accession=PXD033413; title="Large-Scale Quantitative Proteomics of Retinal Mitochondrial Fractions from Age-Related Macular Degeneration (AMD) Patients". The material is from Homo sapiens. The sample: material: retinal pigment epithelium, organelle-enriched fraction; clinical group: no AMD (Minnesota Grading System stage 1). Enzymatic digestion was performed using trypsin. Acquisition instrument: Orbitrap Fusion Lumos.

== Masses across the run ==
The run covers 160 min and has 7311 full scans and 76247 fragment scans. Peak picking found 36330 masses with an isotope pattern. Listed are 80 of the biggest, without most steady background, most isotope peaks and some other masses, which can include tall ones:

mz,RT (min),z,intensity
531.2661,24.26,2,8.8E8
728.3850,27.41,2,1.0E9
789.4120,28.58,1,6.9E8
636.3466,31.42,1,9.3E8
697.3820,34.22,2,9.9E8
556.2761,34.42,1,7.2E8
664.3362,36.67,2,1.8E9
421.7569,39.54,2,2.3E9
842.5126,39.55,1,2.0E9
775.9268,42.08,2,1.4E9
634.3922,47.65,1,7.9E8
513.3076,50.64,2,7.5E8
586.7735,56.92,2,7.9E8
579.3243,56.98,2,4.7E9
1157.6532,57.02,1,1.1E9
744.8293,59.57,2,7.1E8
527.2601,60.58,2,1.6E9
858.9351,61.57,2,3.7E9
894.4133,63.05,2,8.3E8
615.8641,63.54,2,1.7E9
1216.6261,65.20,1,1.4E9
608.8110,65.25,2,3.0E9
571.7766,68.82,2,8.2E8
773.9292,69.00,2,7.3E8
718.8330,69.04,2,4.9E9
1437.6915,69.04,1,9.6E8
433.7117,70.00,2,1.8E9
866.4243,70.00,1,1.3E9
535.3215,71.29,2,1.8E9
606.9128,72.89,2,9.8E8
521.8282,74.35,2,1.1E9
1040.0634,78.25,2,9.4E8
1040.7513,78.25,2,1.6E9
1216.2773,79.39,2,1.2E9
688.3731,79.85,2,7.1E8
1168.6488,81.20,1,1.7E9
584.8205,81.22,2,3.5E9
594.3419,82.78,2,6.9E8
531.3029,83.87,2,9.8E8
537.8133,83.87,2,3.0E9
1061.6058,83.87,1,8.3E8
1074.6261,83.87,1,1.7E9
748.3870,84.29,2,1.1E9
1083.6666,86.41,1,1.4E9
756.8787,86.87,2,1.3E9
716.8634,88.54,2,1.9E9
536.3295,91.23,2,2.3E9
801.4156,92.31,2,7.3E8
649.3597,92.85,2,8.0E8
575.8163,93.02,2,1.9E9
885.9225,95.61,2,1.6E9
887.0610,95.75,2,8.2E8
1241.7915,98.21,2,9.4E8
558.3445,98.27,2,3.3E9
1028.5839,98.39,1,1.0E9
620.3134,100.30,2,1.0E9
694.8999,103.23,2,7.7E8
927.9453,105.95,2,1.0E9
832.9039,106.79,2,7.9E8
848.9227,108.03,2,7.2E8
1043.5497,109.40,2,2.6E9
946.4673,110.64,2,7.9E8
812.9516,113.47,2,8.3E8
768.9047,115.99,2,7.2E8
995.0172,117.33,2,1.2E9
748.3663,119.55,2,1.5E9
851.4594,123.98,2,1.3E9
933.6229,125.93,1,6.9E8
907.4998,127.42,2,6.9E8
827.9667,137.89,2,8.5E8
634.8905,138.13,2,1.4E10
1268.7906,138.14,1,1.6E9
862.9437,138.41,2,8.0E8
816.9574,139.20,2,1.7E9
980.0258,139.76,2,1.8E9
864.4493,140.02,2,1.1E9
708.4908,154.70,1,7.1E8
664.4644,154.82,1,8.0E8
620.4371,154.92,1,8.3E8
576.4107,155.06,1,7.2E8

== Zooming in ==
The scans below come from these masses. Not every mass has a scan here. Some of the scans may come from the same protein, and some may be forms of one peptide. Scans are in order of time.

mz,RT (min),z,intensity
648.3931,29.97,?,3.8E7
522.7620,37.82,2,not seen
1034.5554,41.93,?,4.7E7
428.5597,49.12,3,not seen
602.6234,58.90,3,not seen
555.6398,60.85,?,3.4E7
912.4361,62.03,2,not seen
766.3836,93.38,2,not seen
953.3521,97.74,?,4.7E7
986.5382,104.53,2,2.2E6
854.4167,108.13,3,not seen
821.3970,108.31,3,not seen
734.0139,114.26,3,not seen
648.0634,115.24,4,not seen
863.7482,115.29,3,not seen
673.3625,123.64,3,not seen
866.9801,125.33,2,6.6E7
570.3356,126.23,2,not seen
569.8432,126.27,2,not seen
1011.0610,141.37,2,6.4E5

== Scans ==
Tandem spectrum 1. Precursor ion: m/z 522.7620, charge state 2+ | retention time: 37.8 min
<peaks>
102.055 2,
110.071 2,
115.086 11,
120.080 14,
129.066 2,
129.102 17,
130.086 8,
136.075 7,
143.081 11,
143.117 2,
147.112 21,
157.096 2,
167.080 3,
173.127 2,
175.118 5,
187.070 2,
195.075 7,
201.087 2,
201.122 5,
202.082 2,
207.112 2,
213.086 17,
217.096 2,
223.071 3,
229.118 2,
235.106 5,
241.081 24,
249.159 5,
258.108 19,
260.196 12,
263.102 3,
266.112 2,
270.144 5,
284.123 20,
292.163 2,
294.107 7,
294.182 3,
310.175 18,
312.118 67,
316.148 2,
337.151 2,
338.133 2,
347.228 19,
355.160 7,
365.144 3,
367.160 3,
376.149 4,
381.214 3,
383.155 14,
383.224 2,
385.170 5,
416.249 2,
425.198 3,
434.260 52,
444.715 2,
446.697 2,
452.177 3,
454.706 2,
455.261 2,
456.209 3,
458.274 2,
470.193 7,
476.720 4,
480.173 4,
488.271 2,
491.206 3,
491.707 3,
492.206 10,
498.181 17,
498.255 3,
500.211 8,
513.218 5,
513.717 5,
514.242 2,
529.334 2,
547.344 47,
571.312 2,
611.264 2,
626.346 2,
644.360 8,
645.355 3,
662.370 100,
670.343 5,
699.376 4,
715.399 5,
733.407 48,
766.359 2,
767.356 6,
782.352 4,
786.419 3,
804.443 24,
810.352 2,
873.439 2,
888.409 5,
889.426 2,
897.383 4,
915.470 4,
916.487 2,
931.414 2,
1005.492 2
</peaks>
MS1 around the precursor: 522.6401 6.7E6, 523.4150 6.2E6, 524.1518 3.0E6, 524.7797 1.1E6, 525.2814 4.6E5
Fragment matches: 147.11: y1, 260.20: y2, 347.23: y3, 434.26: y4, 547.34: y5, 662.37: y6, 733.41: y7, 804.44: y8, 915.47: y9, 241.08: b2, 312.12: b3, 383.16: b4, 498.18: b5, 611.26: b6, 129.10: y1-H2O, 130.09: y1-NH3, 416.25: y4-H2O, 529.33: y5-H2O, 644.36: y6-H2O, 715.40: y7-H2O, 223.07: b2-H2O, 294.11: b3-H2O, 365.14: b4-H2O, 480.17: b5-H2O, 102.06: a1, 213.09: a2, 284.12: a3, 355.16: a4, 115.09: int. AA-CO, 143.08: int. AA, 173.13: int. LS-CO, 187.07: int. AD, 201.12: int. LS, 229.12: int. DL, 258.11: int. AAD, 316.15: int. DLS
Rank 1: EE[-18.0106]AADLSSLK (confidence 45%) or E[-18.0106]EAADLSSLK (confidence 40%)
The peaks do not settle the modification site.
Source protein: Peroxiredoxin-like 2A (PRXL2A, Q9BRX8)

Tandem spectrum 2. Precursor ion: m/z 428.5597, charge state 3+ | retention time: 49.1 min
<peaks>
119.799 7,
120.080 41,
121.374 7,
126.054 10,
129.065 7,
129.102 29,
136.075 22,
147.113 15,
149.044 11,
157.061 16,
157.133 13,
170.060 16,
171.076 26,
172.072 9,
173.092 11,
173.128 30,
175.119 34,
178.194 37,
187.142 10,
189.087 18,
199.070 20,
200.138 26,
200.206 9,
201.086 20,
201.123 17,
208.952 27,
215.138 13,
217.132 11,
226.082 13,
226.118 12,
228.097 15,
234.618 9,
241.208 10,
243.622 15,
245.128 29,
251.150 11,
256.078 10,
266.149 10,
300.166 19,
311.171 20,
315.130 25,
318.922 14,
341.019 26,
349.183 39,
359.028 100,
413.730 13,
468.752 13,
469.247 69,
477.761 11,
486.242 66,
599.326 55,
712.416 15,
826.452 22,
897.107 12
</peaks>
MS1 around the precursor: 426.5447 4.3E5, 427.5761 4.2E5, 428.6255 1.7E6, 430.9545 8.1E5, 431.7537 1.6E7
Fragment matches: 175.12: y1, 349.18: y3, 486.24: y4, 243.62: y4^2+, 599.33: y5, 300.17: y5^2+, 712.42: y6, 826.45: y7, 413.73: y7^2+, 477.76: y8^2+, 245.13: y2-NH3, 234.62: y4-H2O^2+, 468.75: y8-H2O^2+, 469.25: y8-NH3^2+, 199.07: b2-H2O, 189.09: a2
Rank 1: ESLQNLLHSSR (confidence 99%)
Source protein: Protein FAM91A1 (FAM91A1, Q658Y4)

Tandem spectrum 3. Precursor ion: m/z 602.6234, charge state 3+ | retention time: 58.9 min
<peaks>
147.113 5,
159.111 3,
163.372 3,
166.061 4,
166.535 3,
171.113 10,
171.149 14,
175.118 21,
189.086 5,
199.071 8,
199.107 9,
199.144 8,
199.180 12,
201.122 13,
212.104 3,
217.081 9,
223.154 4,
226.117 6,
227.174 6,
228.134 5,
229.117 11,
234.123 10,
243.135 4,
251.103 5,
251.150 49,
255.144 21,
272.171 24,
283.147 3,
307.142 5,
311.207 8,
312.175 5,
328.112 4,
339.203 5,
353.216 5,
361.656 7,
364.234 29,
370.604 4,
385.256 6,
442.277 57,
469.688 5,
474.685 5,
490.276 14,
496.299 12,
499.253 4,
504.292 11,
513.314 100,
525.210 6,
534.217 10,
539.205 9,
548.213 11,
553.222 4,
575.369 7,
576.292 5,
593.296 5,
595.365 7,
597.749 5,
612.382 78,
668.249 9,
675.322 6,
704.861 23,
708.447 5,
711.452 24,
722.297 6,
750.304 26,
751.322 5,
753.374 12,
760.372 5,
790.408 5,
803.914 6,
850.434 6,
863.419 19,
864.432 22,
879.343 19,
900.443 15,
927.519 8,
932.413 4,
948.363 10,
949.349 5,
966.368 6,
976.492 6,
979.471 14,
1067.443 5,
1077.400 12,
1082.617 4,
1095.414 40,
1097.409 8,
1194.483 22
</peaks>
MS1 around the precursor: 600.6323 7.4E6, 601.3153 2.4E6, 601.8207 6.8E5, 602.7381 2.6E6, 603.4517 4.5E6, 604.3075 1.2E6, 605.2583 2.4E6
Fragment matches: 175.12: y1, 272.17: y2, 385.26: y3, 442.28: y4, 513.31: y5, 612.38: y6, 711.45: y7, 927.52: y9, 750.30: b7, 879.34: b8, 966.37: b9, 1095.41: b10, 548.21: b10^2+, 1194.48: b11, 597.75: b11^2+, 255.14: y2-NH3, 753.37: y14-H2O^2+, 948.36: b9-H2O, 949.35: b9-NH3, 474.69: b9-H2O^2+, 1077.40: b10-H2O, 539.21: b10-H2O^2+, 171.11: int. GI, 171.15: int. VV-CO, 189.09: int. ES-CO, 199.07: int. ES-H2O, 199.14: int. VV, 201.12: int. EV-CO, 217.08: int. ES, 228.13: int. VAG, 229.12: int. EV, 243.14: int. IE, 339.20: int. AGIP
Rank 1: GQD[-18.0106]HC[+57.0215]GIESEVVAGIPR (confidence 80%) or GQDHC[+57.0215]GIE[-18.0106]SEVVAGIPR (confidence 5%)
The peaks do not settle the modification site.
Source protein: Cathepsin B (CTSB, P07858)

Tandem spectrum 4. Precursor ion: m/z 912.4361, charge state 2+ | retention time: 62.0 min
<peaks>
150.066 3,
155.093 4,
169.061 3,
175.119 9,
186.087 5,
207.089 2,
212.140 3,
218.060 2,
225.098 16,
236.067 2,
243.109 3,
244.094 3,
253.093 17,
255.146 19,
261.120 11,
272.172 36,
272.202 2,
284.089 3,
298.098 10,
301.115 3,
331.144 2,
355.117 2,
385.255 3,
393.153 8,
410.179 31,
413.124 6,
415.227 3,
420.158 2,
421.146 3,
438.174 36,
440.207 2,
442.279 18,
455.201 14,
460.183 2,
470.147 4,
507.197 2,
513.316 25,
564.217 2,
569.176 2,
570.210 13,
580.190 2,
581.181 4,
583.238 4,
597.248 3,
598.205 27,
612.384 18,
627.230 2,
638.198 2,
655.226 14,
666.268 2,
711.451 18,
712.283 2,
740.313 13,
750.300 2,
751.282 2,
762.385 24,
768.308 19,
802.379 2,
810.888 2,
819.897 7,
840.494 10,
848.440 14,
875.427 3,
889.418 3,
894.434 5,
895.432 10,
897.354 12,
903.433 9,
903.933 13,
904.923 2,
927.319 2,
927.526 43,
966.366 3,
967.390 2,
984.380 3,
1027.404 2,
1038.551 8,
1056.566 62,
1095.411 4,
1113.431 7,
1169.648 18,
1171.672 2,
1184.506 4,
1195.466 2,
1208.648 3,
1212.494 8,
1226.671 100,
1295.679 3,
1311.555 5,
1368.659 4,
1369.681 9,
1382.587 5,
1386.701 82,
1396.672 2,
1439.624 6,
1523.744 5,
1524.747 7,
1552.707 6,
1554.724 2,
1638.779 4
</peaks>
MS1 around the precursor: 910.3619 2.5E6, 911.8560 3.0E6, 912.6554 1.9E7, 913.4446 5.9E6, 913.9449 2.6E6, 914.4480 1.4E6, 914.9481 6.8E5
Fragment matches: 175.12: y1, 272.17: y2, 385.26: y3, 442.28: y4, 513.32: y5, 612.38: y6, 711.45: y7, 840.49: y8, 927.53: y9, 1056.57: y10, 1169.65: y11, 1226.67: y12, 1386.70: y13, 1523.74: y14, 762.39: y14^2+, 1638.78: y15, 819.90: y15^2+, 186.09: b2, 301.12: b3, 438.17: b4, 598.21: b5, 655.23: b6, 768.31: b7, 897.35: b8, 984.38: b9, 1113.43: b10, 1212.49: b11, 1311.56: b12, 1382.59: b13, 1439.62: b14, 1552.71: b15, 255.15: y2-NH3, 1038.55: y10-H2O, 1208.65: y12-H2O, 1369.68: y13-NH3, 810.89: y15-H2O^2+, 169.06: b2-NH3, 284.09: b3-NH3, 420.16: b4-H2O, 421.15: b4-NH3, 580.19: b5-H2O, 581.18: b5-NH3, 638.20: b6-NH3, 750.30: b7-H2O, 751.28: b7-NH3, 966.37: b9-H2O, 1095.41: b10-H2O, 1195.47: b11-NH3, 410.18: a4, 570.21: a5, 627.23: a6, 740.31: a7, 1184.51: a11, 903.43: precursor-H2O^2+, 903.93: precursor-NH3^2+, 218.06: int. C[+57.0215]G, 225.10: int. DH-CO, 244.09: int. QD, 253.09: int. DH, 298.10: int. HC[+57.0215], 331.14: int. C[+57.0215]GI, 355.12: int. HC[+57.0215]G, 413.12: int. DHC[+57.0215], 460.18: int. C[+57.0215]GIE, 470.15: int. DHC[+57.0215]G, 1524.75: y14 13C
Rank 1: GQDHC[+57.0215]GIESEVVAGIPR (confidence 99%)
Source protein: Cathepsin B (CTSB, P07858)

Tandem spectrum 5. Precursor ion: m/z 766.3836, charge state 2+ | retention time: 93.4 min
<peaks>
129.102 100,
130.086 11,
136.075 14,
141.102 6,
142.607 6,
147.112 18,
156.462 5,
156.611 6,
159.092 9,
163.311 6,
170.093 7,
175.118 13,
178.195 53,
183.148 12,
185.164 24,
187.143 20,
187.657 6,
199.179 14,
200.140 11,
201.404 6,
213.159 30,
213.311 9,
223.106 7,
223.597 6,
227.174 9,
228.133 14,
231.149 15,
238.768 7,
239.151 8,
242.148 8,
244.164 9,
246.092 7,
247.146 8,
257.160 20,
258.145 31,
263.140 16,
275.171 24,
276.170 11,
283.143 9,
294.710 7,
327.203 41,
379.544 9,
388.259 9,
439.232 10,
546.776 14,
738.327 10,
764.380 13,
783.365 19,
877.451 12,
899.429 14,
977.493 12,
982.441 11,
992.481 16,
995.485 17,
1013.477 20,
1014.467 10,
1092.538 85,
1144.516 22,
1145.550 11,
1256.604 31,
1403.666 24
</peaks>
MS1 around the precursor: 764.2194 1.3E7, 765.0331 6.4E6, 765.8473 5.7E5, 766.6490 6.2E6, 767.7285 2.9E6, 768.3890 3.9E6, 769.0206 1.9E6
Fragment matches: 147.11: y1, 275.17: y2, 388.26: y3, 764.38: y6, 877.45: y7, 992.48: y8, 1256.60: y10, 1403.67: y11, 276.17: b2, 439.23: b3, 899.43: b7, 1013.48: b8, 1144.52: b9, 129.10: y1-H2O, 130.09: y1-NH3, 257.16: y2-H2O, 258.15: y2-NH3, 136.08: imm. Y
Rank 1: KFYTDLMNMIQK (confidence 99%)
Source protein: Anion exchange transporter (SLC26A7, Q8TE54)

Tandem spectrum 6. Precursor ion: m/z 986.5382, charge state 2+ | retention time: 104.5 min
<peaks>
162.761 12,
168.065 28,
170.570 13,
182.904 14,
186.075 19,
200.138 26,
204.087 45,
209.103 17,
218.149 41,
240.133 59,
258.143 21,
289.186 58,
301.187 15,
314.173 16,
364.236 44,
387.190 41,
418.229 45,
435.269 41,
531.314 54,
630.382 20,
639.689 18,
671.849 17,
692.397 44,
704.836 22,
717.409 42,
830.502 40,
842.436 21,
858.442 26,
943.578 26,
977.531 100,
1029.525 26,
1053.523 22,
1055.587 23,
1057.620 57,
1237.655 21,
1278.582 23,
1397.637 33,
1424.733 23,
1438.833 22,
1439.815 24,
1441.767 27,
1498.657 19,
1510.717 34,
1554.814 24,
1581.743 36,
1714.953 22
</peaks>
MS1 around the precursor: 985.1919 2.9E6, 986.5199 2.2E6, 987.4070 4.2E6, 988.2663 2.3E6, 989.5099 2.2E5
Fragment matches: 218.15: y2, 289.19: y3, 418.23: y4, 531.31: y5, 630.38: y6, 717.41: y7, 830.50: y8, 943.58: y9, 1057.62: y10, 1438.83: y14, 1714.95: y16, 258.14: b2, 387.19: b3, 671.85: b12^2+, 1441.77: b13, 842.44: b15^2+, 200.14: y2-H2O, 240.13: b2-H2O, 1237.66: b11-H2O, 1424.73: b13-NH3, 977.53: precursor-H2O^2+, 314.17: int. LEA
Rank 1: EKEFGD[-18.0106]KVNLLSVLEAAK (confidence 80%)
Source protein: Peroxiredoxin-like 2A (PRXL2A, Q9BRX8), if the peptide is right

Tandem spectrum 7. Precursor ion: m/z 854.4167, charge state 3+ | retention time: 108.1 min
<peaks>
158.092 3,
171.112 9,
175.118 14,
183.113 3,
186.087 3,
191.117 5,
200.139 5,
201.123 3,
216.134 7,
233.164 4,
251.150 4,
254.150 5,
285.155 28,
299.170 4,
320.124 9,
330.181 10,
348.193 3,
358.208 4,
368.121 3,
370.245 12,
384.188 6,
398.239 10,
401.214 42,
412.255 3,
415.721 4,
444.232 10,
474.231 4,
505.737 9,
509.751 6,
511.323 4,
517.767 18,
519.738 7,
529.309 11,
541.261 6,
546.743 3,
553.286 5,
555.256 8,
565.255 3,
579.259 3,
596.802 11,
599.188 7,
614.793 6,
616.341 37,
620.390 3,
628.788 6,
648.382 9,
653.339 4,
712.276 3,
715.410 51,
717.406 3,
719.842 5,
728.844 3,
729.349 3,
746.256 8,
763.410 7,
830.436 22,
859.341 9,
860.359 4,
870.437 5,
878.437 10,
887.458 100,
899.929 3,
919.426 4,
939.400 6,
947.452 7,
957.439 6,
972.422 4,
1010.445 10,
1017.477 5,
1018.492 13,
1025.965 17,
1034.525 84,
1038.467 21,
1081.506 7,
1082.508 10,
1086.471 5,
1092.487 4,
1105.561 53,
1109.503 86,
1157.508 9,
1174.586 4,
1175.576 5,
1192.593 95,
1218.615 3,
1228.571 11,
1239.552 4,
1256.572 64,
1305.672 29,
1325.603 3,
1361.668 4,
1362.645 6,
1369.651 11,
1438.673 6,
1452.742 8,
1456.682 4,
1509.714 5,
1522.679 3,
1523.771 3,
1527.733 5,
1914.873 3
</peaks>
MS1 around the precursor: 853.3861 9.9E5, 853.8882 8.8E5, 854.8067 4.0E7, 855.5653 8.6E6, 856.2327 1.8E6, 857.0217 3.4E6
Fragment matches: 175.12: y1, 401.21: y3, 529.31: y4, 616.34: y5, 715.41: y6, 358.21: y6^2+, 830.44: y7, 415.72: y7^2+, 887.46: y8, 444.23: y8^2+, 1034.53: y9, 517.77: y9^2+, 1105.56: y10, 553.29: y10^2+, 1192.59: y11, 596.80: y11^2+, 1305.67: y12, 653.34: y12^2+, 1452.74: y13, 1523.77: y14, 899.93: y16^2+, 957.44: y17^2+, 1025.97: y18^2+, 1082.51: y19^2+, 171.11: b2, 285.16: b3, 398.24: b4, 511.32: b5, 648.38: b6, 763.41: b7, 878.44: b8, 1038.47: b9, 519.74: b9^2+, 1109.50: b10, 555.26: b10^2+, 1256.57: b11, 628.79: b11^2+, 1369.65: b12, 1456.68: b13, 728.84: b13^2+, 1527.73: b14, 158.09: y1-NH3, 384.19: y3-NH3, 870.44: y8-NH3, 1174.59: y11-H2O, 1175.58: y11-NH3, 546.74: b10-NH3^2+, 1239.55: b11-NH3, 1438.67: b13-H2O, 719.84: b13-H2O^2+, 1509.71: b14-H2O, 370.25: a4, 620.39: a6, 1081.51: a10, 1228.57: a11, 183.11: int. LS-H2O, 186.09: int. AN, 201.12: int. LS, 216.13: int. SK, 251.15: int. LH, 299.17: int. ANI, 320.12: int. FGD, 330.18: int. FLS-H2O, 348.19: int. FLS, 368.12: int. HDD, 412.26: int. ANIL, 729.35: b13^2+ 13C
Rank 1: VANILHDDC[+57.0215]AFLSAFGDVSKPER (confidence 99%)
Source protein: Endoplasmic reticulum resident protein 44 (ERP44, Q9BS26)

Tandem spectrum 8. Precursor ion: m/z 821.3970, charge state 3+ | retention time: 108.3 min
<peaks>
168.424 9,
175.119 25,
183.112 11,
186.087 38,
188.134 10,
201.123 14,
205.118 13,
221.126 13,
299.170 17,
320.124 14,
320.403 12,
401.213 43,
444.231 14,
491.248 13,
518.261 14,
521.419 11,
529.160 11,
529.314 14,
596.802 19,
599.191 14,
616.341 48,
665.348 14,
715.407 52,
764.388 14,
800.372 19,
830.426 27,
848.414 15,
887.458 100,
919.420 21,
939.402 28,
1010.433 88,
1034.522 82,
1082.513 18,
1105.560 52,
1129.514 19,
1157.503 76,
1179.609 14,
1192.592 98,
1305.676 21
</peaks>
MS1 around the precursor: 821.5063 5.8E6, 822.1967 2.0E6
Relative to scan 7, the neutral mass is about 99.06 Da lighter. Shared peaks include that scan's y8, y8^2+, y9, y10, y11, y11^2+, y12 and y19^2+. Shifted by that mass: scan 7's b9 to 939.40 (b8 here), b10 to 1010.43 (b9 here), b11 to 1157.50 (b10 here).
Fragment matches: 175.12: y1, 401.21: y3, 616.34: y5, 715.41: y6, 830.43: y7, 887.46: y8, 444.23: y8^2+, 1034.52: y9, 1105.56: y10, 1192.59: y11, 596.80: y11^2+, 1305.68: y12, 1082.51: y19^2+, 186.09: b2, 299.17: b3, 939.40: b8, 1010.43: b9, 1157.50: b10, 1129.51: a10, 183.11: int. LS-H2O, 201.12: int. LS, 320.12: int. FGD
Rank 1: ANILHDDC[+57.0215]AFLSAFGDVSKPER (confidence 99%)
Source protein: Endoplasmic reticulum resident protein 44 (ERP44, Q9BS26)

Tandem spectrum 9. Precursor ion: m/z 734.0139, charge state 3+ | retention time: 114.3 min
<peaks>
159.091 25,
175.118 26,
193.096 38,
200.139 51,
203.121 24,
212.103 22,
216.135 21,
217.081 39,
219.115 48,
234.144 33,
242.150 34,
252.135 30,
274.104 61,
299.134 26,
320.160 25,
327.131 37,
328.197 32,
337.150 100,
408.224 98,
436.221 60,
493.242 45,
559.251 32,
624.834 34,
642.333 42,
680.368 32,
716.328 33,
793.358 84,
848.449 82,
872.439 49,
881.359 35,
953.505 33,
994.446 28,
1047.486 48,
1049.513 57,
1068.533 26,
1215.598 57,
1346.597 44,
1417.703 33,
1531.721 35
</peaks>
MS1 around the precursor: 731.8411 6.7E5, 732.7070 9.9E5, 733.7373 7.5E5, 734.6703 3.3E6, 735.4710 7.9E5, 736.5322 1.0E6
Fragment matches: 234.14: y2, 680.37: y6, 848.45: y8, 1049.51: y10, 337.15: b4, 436.22: b5, 493.24: b6, 216.14: y2-H2O, 252.14: a3, 408.22: a5, 299.13: int. SNP
Rank 1: [-17.0265]-QPAGVGAGGLC[+57.0215]AESNPAGFLESK (confidence 90%)
Source protein: Tectonic-3 (TCTN3, Q6NUS6)

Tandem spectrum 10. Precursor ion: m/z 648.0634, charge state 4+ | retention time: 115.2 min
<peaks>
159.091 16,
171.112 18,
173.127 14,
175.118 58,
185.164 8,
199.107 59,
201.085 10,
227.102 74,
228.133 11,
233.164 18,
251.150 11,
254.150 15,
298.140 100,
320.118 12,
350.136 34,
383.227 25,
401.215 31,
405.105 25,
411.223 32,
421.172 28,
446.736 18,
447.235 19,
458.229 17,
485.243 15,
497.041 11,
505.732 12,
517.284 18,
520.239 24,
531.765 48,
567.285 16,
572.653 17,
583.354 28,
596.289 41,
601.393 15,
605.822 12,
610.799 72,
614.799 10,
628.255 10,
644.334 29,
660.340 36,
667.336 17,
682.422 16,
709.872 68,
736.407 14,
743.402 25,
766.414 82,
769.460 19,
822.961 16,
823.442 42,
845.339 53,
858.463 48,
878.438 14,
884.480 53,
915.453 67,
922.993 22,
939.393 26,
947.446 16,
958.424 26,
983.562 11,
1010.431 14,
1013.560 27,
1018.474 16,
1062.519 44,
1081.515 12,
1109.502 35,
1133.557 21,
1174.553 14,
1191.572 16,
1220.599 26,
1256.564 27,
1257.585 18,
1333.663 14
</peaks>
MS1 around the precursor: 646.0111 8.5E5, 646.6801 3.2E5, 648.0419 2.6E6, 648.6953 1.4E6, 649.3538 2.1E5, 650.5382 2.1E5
Compared with scan 7, the neutral mass is about 28.00 Da heavier. The peaks in common include scan 7's b2, b8, b10, b11, y1 and y3. Shifted by that mass, divided by the ion's charge: that scan's y5 to 644.33, y6 to 743.40, y8 to 915.45, y8^2+ to 458.23, y9 to 1062.52.
Fragment matches: 175.12: y1, 401.22: y3, 644.33: y5, 743.40: y6, 915.45: y8, 458.23: y8^2+, 1062.52: y9, 531.77: y9^2+, 1133.56: y10, 567.29: y10^2+, 1220.60: y11, 610.80: y11^2+, 1333.66: y12, 667.34: y12^2+, 171.11: b2, 878.44: b8, 1109.50: b10, 1256.56: b11
Rank 1: VANILHDDC[+57.0215]AFLSAFGDVS[+27.9949]KPER (confidence 90%)
Source protein: Endoplasmic reticulum resident protein 44 (ERP44, Q9BS26)

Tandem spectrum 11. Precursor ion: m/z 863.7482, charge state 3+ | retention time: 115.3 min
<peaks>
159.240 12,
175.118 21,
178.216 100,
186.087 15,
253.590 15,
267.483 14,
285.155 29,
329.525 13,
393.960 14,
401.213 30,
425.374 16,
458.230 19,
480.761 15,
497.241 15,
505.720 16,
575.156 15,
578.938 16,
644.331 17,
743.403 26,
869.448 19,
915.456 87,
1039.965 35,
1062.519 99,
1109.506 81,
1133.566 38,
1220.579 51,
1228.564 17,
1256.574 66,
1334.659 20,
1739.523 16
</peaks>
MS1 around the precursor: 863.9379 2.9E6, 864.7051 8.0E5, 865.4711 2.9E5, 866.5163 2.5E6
The same neutral mass as scan 10, at another charge and at about the same time. The peaks in common include scan 10's y3, y5, y6, y8, y8^2+, y9, y10 and y11.
Fragment matches: 175.12: y1, 401.21: y3, 644.33: y5, 743.40: y6, 915.46: y8, 458.23: y8^2+, 1062.52: y9, 1133.57: y10, 1220.58: y11, 1039.97: y18^2+, 285.16: b3, 1109.51: b10, 1256.57: b11, 186.09: int. AN
Rank 1: VANILHDDC[+57.0215]AFLSAFGDVS[+27.9949]KPER (confidence 80%) or VANILHDDC[+57.0215]AFLSAFGDVSK[+27.9949]PER (confidence 10%)
The peaks do not settle the modification site.
Source protein: Endoplasmic reticulum resident protein 44 (ERP44, Q9BS26)

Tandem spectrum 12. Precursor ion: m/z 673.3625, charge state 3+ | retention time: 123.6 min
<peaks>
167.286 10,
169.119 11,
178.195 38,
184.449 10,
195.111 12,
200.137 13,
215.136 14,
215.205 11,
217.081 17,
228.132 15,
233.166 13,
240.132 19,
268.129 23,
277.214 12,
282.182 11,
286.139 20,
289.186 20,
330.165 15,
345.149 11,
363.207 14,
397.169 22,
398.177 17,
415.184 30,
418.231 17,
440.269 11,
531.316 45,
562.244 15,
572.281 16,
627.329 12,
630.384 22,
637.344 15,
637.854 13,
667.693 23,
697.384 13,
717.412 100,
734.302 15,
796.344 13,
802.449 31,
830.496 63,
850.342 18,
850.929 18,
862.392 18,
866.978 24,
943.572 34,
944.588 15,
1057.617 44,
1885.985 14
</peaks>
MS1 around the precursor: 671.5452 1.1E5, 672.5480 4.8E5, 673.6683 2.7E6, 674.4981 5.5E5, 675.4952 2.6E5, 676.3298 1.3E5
Fragment matches: 289.19: y3, 418.23: y4, 531.32: y5, 630.38: y6, 717.41: y7, 830.50: y8, 943.57: y9, 1057.62: y10, 802.45: y15^2+, 866.98: y16^2+, 286.14: b2, 415.18: b3, 562.24: b4, 734.30: b6, 862.39: b7, 200.14: y2-H2O, 268.13: b2-H2O, 397.17: b3-H2O, 667.69: precursor-NH3^3+, 228.13: int. NL
Rank 1: [+27.9949]-EKEFGDKVNLLSVLEAAK (confidence 90%)
Source protein: Peroxiredoxin-like 2A (PRXL2A, Q9BRX8)

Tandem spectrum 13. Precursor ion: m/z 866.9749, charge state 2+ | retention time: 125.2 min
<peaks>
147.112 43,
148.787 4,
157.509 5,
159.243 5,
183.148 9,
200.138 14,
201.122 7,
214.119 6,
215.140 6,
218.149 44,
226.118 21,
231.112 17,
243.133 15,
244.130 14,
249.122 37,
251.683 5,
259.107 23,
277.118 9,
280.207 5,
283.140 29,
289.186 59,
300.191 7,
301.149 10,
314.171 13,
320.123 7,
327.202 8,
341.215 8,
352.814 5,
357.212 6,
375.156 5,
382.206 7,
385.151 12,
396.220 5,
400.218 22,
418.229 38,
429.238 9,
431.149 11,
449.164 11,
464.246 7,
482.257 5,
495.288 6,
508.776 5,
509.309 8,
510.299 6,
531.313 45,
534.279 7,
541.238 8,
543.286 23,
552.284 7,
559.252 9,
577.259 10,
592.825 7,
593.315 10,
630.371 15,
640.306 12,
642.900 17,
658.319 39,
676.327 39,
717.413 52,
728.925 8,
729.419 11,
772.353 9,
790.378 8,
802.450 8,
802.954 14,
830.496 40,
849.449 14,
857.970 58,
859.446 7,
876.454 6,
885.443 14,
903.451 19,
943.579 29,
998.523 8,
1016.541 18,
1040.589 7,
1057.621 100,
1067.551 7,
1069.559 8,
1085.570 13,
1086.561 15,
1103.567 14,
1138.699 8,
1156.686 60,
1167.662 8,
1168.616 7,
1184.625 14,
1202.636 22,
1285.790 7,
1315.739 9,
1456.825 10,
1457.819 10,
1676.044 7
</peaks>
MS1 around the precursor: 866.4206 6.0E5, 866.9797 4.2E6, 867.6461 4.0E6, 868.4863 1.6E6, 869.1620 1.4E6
Against scan 12, the neutral mass is about 285.13 Da lighter. Shared peaks include scan 12's y4, y5, y6, y7, y8, y9, y10 and y15^2+. Moved by the same mass: that scan's b4 to 277.12 (b2 here), b6 to 449.16 (b4 here), b7 to 577.26 (b5 here).
Fragment matches: 147.11: y1, 218.15: y2, 289.19: y3, 418.23: y4, 531.31: y5, 630.37: y6, 717.41: y7, 830.50: y8, 943.58: y9, 1057.62: y10, 1156.69: y11, 642.90: y12^2+, 1456.83: y14, 728.93: y14^2+, 802.45: y15^2+, 277.12: b2, 449.16: b4, 577.26: b5, 676.33: b6, 790.38: b7, 903.45: b8, 1016.54: b9, 508.78: b9^2+, 1103.57: b10, 552.28: b10^2+, 1202.64: b11, 1315.74: b12, 200.14: y2-H2O, 201.12: y2-NH3, 400.22: y4-H2O, 1040.59: y10-NH3, 259.11: b2-H2O, 431.15: b4-H2O, 559.25: b5-H2O, 658.32: b6-H2O, 772.35: b7-H2O, 885.44: b8-H2O, 998.52: b9-H2O, 1085.57: b10-H2O, 543.29: b10-H2O^2+, 1184.63: b11-H2O, 592.83: b11-H2O^2+, 593.32: b11-NH3^2+, 249.12: a2, 857.97: precursor-H2O^2+, 214.12: int. VN, 215.14: int. LE-CO, 243.13: int. LE, 244.13: int. DK, 300.19: int. LSV, 301.15: int. GDK, 314.17: int. LEA, 320.12: int. FGD, 327.20: int. VNL, 341.22: int. NLL, 802.95: y15^2+ 13C, 1457.82: y14 13C
Rank 1: EFGDKVNLLSVLEAAK (confidence 99%)
Source protein: Peroxiredoxin-like 2A (PRXL2A, Q9BRX8)

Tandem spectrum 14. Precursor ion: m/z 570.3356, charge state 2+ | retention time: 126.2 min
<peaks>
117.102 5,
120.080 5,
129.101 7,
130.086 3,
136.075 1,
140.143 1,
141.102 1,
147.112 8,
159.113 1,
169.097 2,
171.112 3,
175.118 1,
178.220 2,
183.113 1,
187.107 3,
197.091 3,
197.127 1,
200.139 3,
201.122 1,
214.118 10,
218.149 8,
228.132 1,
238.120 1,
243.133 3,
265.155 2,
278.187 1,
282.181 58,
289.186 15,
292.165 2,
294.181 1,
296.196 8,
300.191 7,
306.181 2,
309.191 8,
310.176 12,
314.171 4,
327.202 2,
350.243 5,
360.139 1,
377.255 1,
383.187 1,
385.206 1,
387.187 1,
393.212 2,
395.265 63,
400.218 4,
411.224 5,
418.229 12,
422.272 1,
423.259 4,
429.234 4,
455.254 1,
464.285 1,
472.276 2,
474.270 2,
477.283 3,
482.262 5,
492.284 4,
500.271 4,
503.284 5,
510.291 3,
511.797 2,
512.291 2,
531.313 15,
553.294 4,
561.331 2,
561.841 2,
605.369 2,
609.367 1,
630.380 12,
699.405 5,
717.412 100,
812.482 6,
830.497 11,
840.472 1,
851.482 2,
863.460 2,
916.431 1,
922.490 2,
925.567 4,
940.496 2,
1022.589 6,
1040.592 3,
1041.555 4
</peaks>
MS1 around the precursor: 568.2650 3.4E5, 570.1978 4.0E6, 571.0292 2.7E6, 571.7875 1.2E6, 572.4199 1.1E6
Against scan 13, this peptide measures about 593.28 Da lighter. Shared peaks include scan 13's y1, y2, y3, y4, y5, y6, y7 and y8. Moved by the same mass: scan 13's b8 to 310.18 (b3 here), b9 to 423.26 (b4 here), b10 to 510.29 (b5 here).
Fragment matches: 147.11: y1, 218.15: y2, 289.19: y3, 418.23: y4, 531.31: y5, 630.38: y6, 717.41: y7, 830.50: y8, 1040.59: y10, 197.09: b2, 310.18: b3, 423.26: b4, 510.29: b5, 851.48: b8, 129.10: y1-H2O, 130.09: y1-NH3, 200.14: y2-H2O, 201.12: y2-NH3, 400.22: y4-H2O, 699.41: y7-H2O, 812.48: y8-H2O, 925.57: y9-H2O, 1022.59: y10-H2O, 511.80: y10-H2O^2+, 512.29: y10-NH3^2+, 292.17: b3-H2O, 492.28: b5-H2O, 169.10: a2, 282.18: a3, 395.27: a4, 561.33: precursor-H2O^2+, 159.11: int. SV-CO, 187.11: int. SV, 243.13: int. LE, 300.19: int. LSV, 314.17: int. LEA, 385.21: int. LEAA, 411.22: int. N[-17.0265]LLS, 429.23: int. SVLE
Rank 1: VN[-17.0265]LLSVLEAAK (confidence 60%)
Source protein: Peroxiredoxin-like 2A (PRXL2A, Q9BRX8), if the peptide is right

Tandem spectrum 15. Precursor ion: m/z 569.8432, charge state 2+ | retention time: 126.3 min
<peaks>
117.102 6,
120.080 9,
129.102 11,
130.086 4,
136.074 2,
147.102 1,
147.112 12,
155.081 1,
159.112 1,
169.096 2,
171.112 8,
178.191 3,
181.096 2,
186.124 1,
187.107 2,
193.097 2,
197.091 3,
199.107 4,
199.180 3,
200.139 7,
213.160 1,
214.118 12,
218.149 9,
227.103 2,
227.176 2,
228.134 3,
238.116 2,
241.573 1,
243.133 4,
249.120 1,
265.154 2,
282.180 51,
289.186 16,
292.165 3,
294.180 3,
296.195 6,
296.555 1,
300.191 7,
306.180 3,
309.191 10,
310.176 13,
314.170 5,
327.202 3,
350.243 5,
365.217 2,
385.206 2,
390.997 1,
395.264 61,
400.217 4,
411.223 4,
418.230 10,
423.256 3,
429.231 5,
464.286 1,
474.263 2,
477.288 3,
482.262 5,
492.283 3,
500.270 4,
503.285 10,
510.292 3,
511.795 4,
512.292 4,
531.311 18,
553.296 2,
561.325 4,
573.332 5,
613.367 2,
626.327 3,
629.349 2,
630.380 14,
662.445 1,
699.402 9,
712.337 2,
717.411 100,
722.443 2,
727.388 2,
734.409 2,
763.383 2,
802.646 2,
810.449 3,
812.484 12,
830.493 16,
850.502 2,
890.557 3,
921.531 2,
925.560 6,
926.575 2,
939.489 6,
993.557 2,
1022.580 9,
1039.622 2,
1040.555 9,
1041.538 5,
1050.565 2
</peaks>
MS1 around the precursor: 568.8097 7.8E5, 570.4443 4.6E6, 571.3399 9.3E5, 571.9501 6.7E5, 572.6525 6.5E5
Fragment matches: -
Rank 1: unidentified

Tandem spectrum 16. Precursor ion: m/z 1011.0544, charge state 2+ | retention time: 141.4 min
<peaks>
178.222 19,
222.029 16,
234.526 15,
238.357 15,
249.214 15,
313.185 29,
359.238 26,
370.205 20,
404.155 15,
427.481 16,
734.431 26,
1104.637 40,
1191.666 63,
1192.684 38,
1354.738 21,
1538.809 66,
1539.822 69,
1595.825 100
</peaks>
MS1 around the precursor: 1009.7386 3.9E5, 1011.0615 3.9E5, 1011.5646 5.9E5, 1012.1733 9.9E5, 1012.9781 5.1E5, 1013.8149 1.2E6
Fragment matches: 359.24: y3, 1104.64: y10, 1191.67: y11, 1354.74: y12, 1538.81: y14, 1595.83: y15, 313.19: b4, 1539.82: y14 13C
Rank 1: IAAGLGPSYSGSLLLFDALR (confidence 90%)
Source protein: Adenylyltransferase and sulfurtransferase MOCS3 (MOCS3, O95396)

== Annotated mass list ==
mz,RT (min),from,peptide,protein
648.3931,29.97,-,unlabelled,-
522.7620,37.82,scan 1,EE[-18.0106]AADLSSLK (site uncertain),PRXL2A
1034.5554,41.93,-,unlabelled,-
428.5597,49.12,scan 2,ESLQNLLHSSR,FAM91A1
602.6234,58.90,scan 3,GQD[-18.0106]HC[+57.0215]GIESEVVAGIPR (site uncertain),CTSB
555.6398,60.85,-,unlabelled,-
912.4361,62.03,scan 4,GQDHC[+57.0215]GIESEVVAGIPR,CTSB
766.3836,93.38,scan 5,KFYTDLMNMIQK,SLC26A7
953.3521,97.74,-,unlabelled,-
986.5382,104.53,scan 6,EKEFGD[-18.0106]KVNLLSVLEAAK (uncertain),"PRXL2A, if the peptide is right"
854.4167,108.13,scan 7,VANILHDDC[+57.0215]AFLSAFGDVSKPER,ERP44
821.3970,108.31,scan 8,ANILHDDC[+57.0215]AFLSAFGDVSKPER,ERP44
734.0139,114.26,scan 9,[-17.0265]-QPAGVGAGGLC[+57.0215]AESNPAGFLESK,TCTN3
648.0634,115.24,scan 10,VANILHDDC[+57.0215]AFLSAFGDVS[+27.9949]KPER,ERP44
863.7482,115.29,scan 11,VANILHDDC[+57.0215]AFLSAFGDVS[+27.9949]KPER (site uncertain),ERP44
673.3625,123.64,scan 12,[+27.9949]-EKEFGDKVNLLSVLEAAK,PRXL2A
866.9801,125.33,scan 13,EFGDKVNLLSVLEAAK,PRXL2A
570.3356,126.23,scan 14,VN[-17.0265]LLSVLEAAK (uncertain),"PRXL2A, if the peptide is right"
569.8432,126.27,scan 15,unlabelled,-
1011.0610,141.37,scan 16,IAAGLGPSYSGSLLLFDALR,MOCS3

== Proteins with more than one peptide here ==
- Scans 1, 12 and 13: 3 peptides of Peroxiredoxin-like 2A (PRXL2A, Q9BRX8). These scans cover residues 90-99 and 200-217 of its 229 residues. Scans 6 and 14 may belong here too.
- Scans 7, 8, 10 and 11: 2 peptides of Endoplasmic reticulum resident protein 44 (ERP44, Q9BS26). These scans cover residues 181-203 of its 406 residues.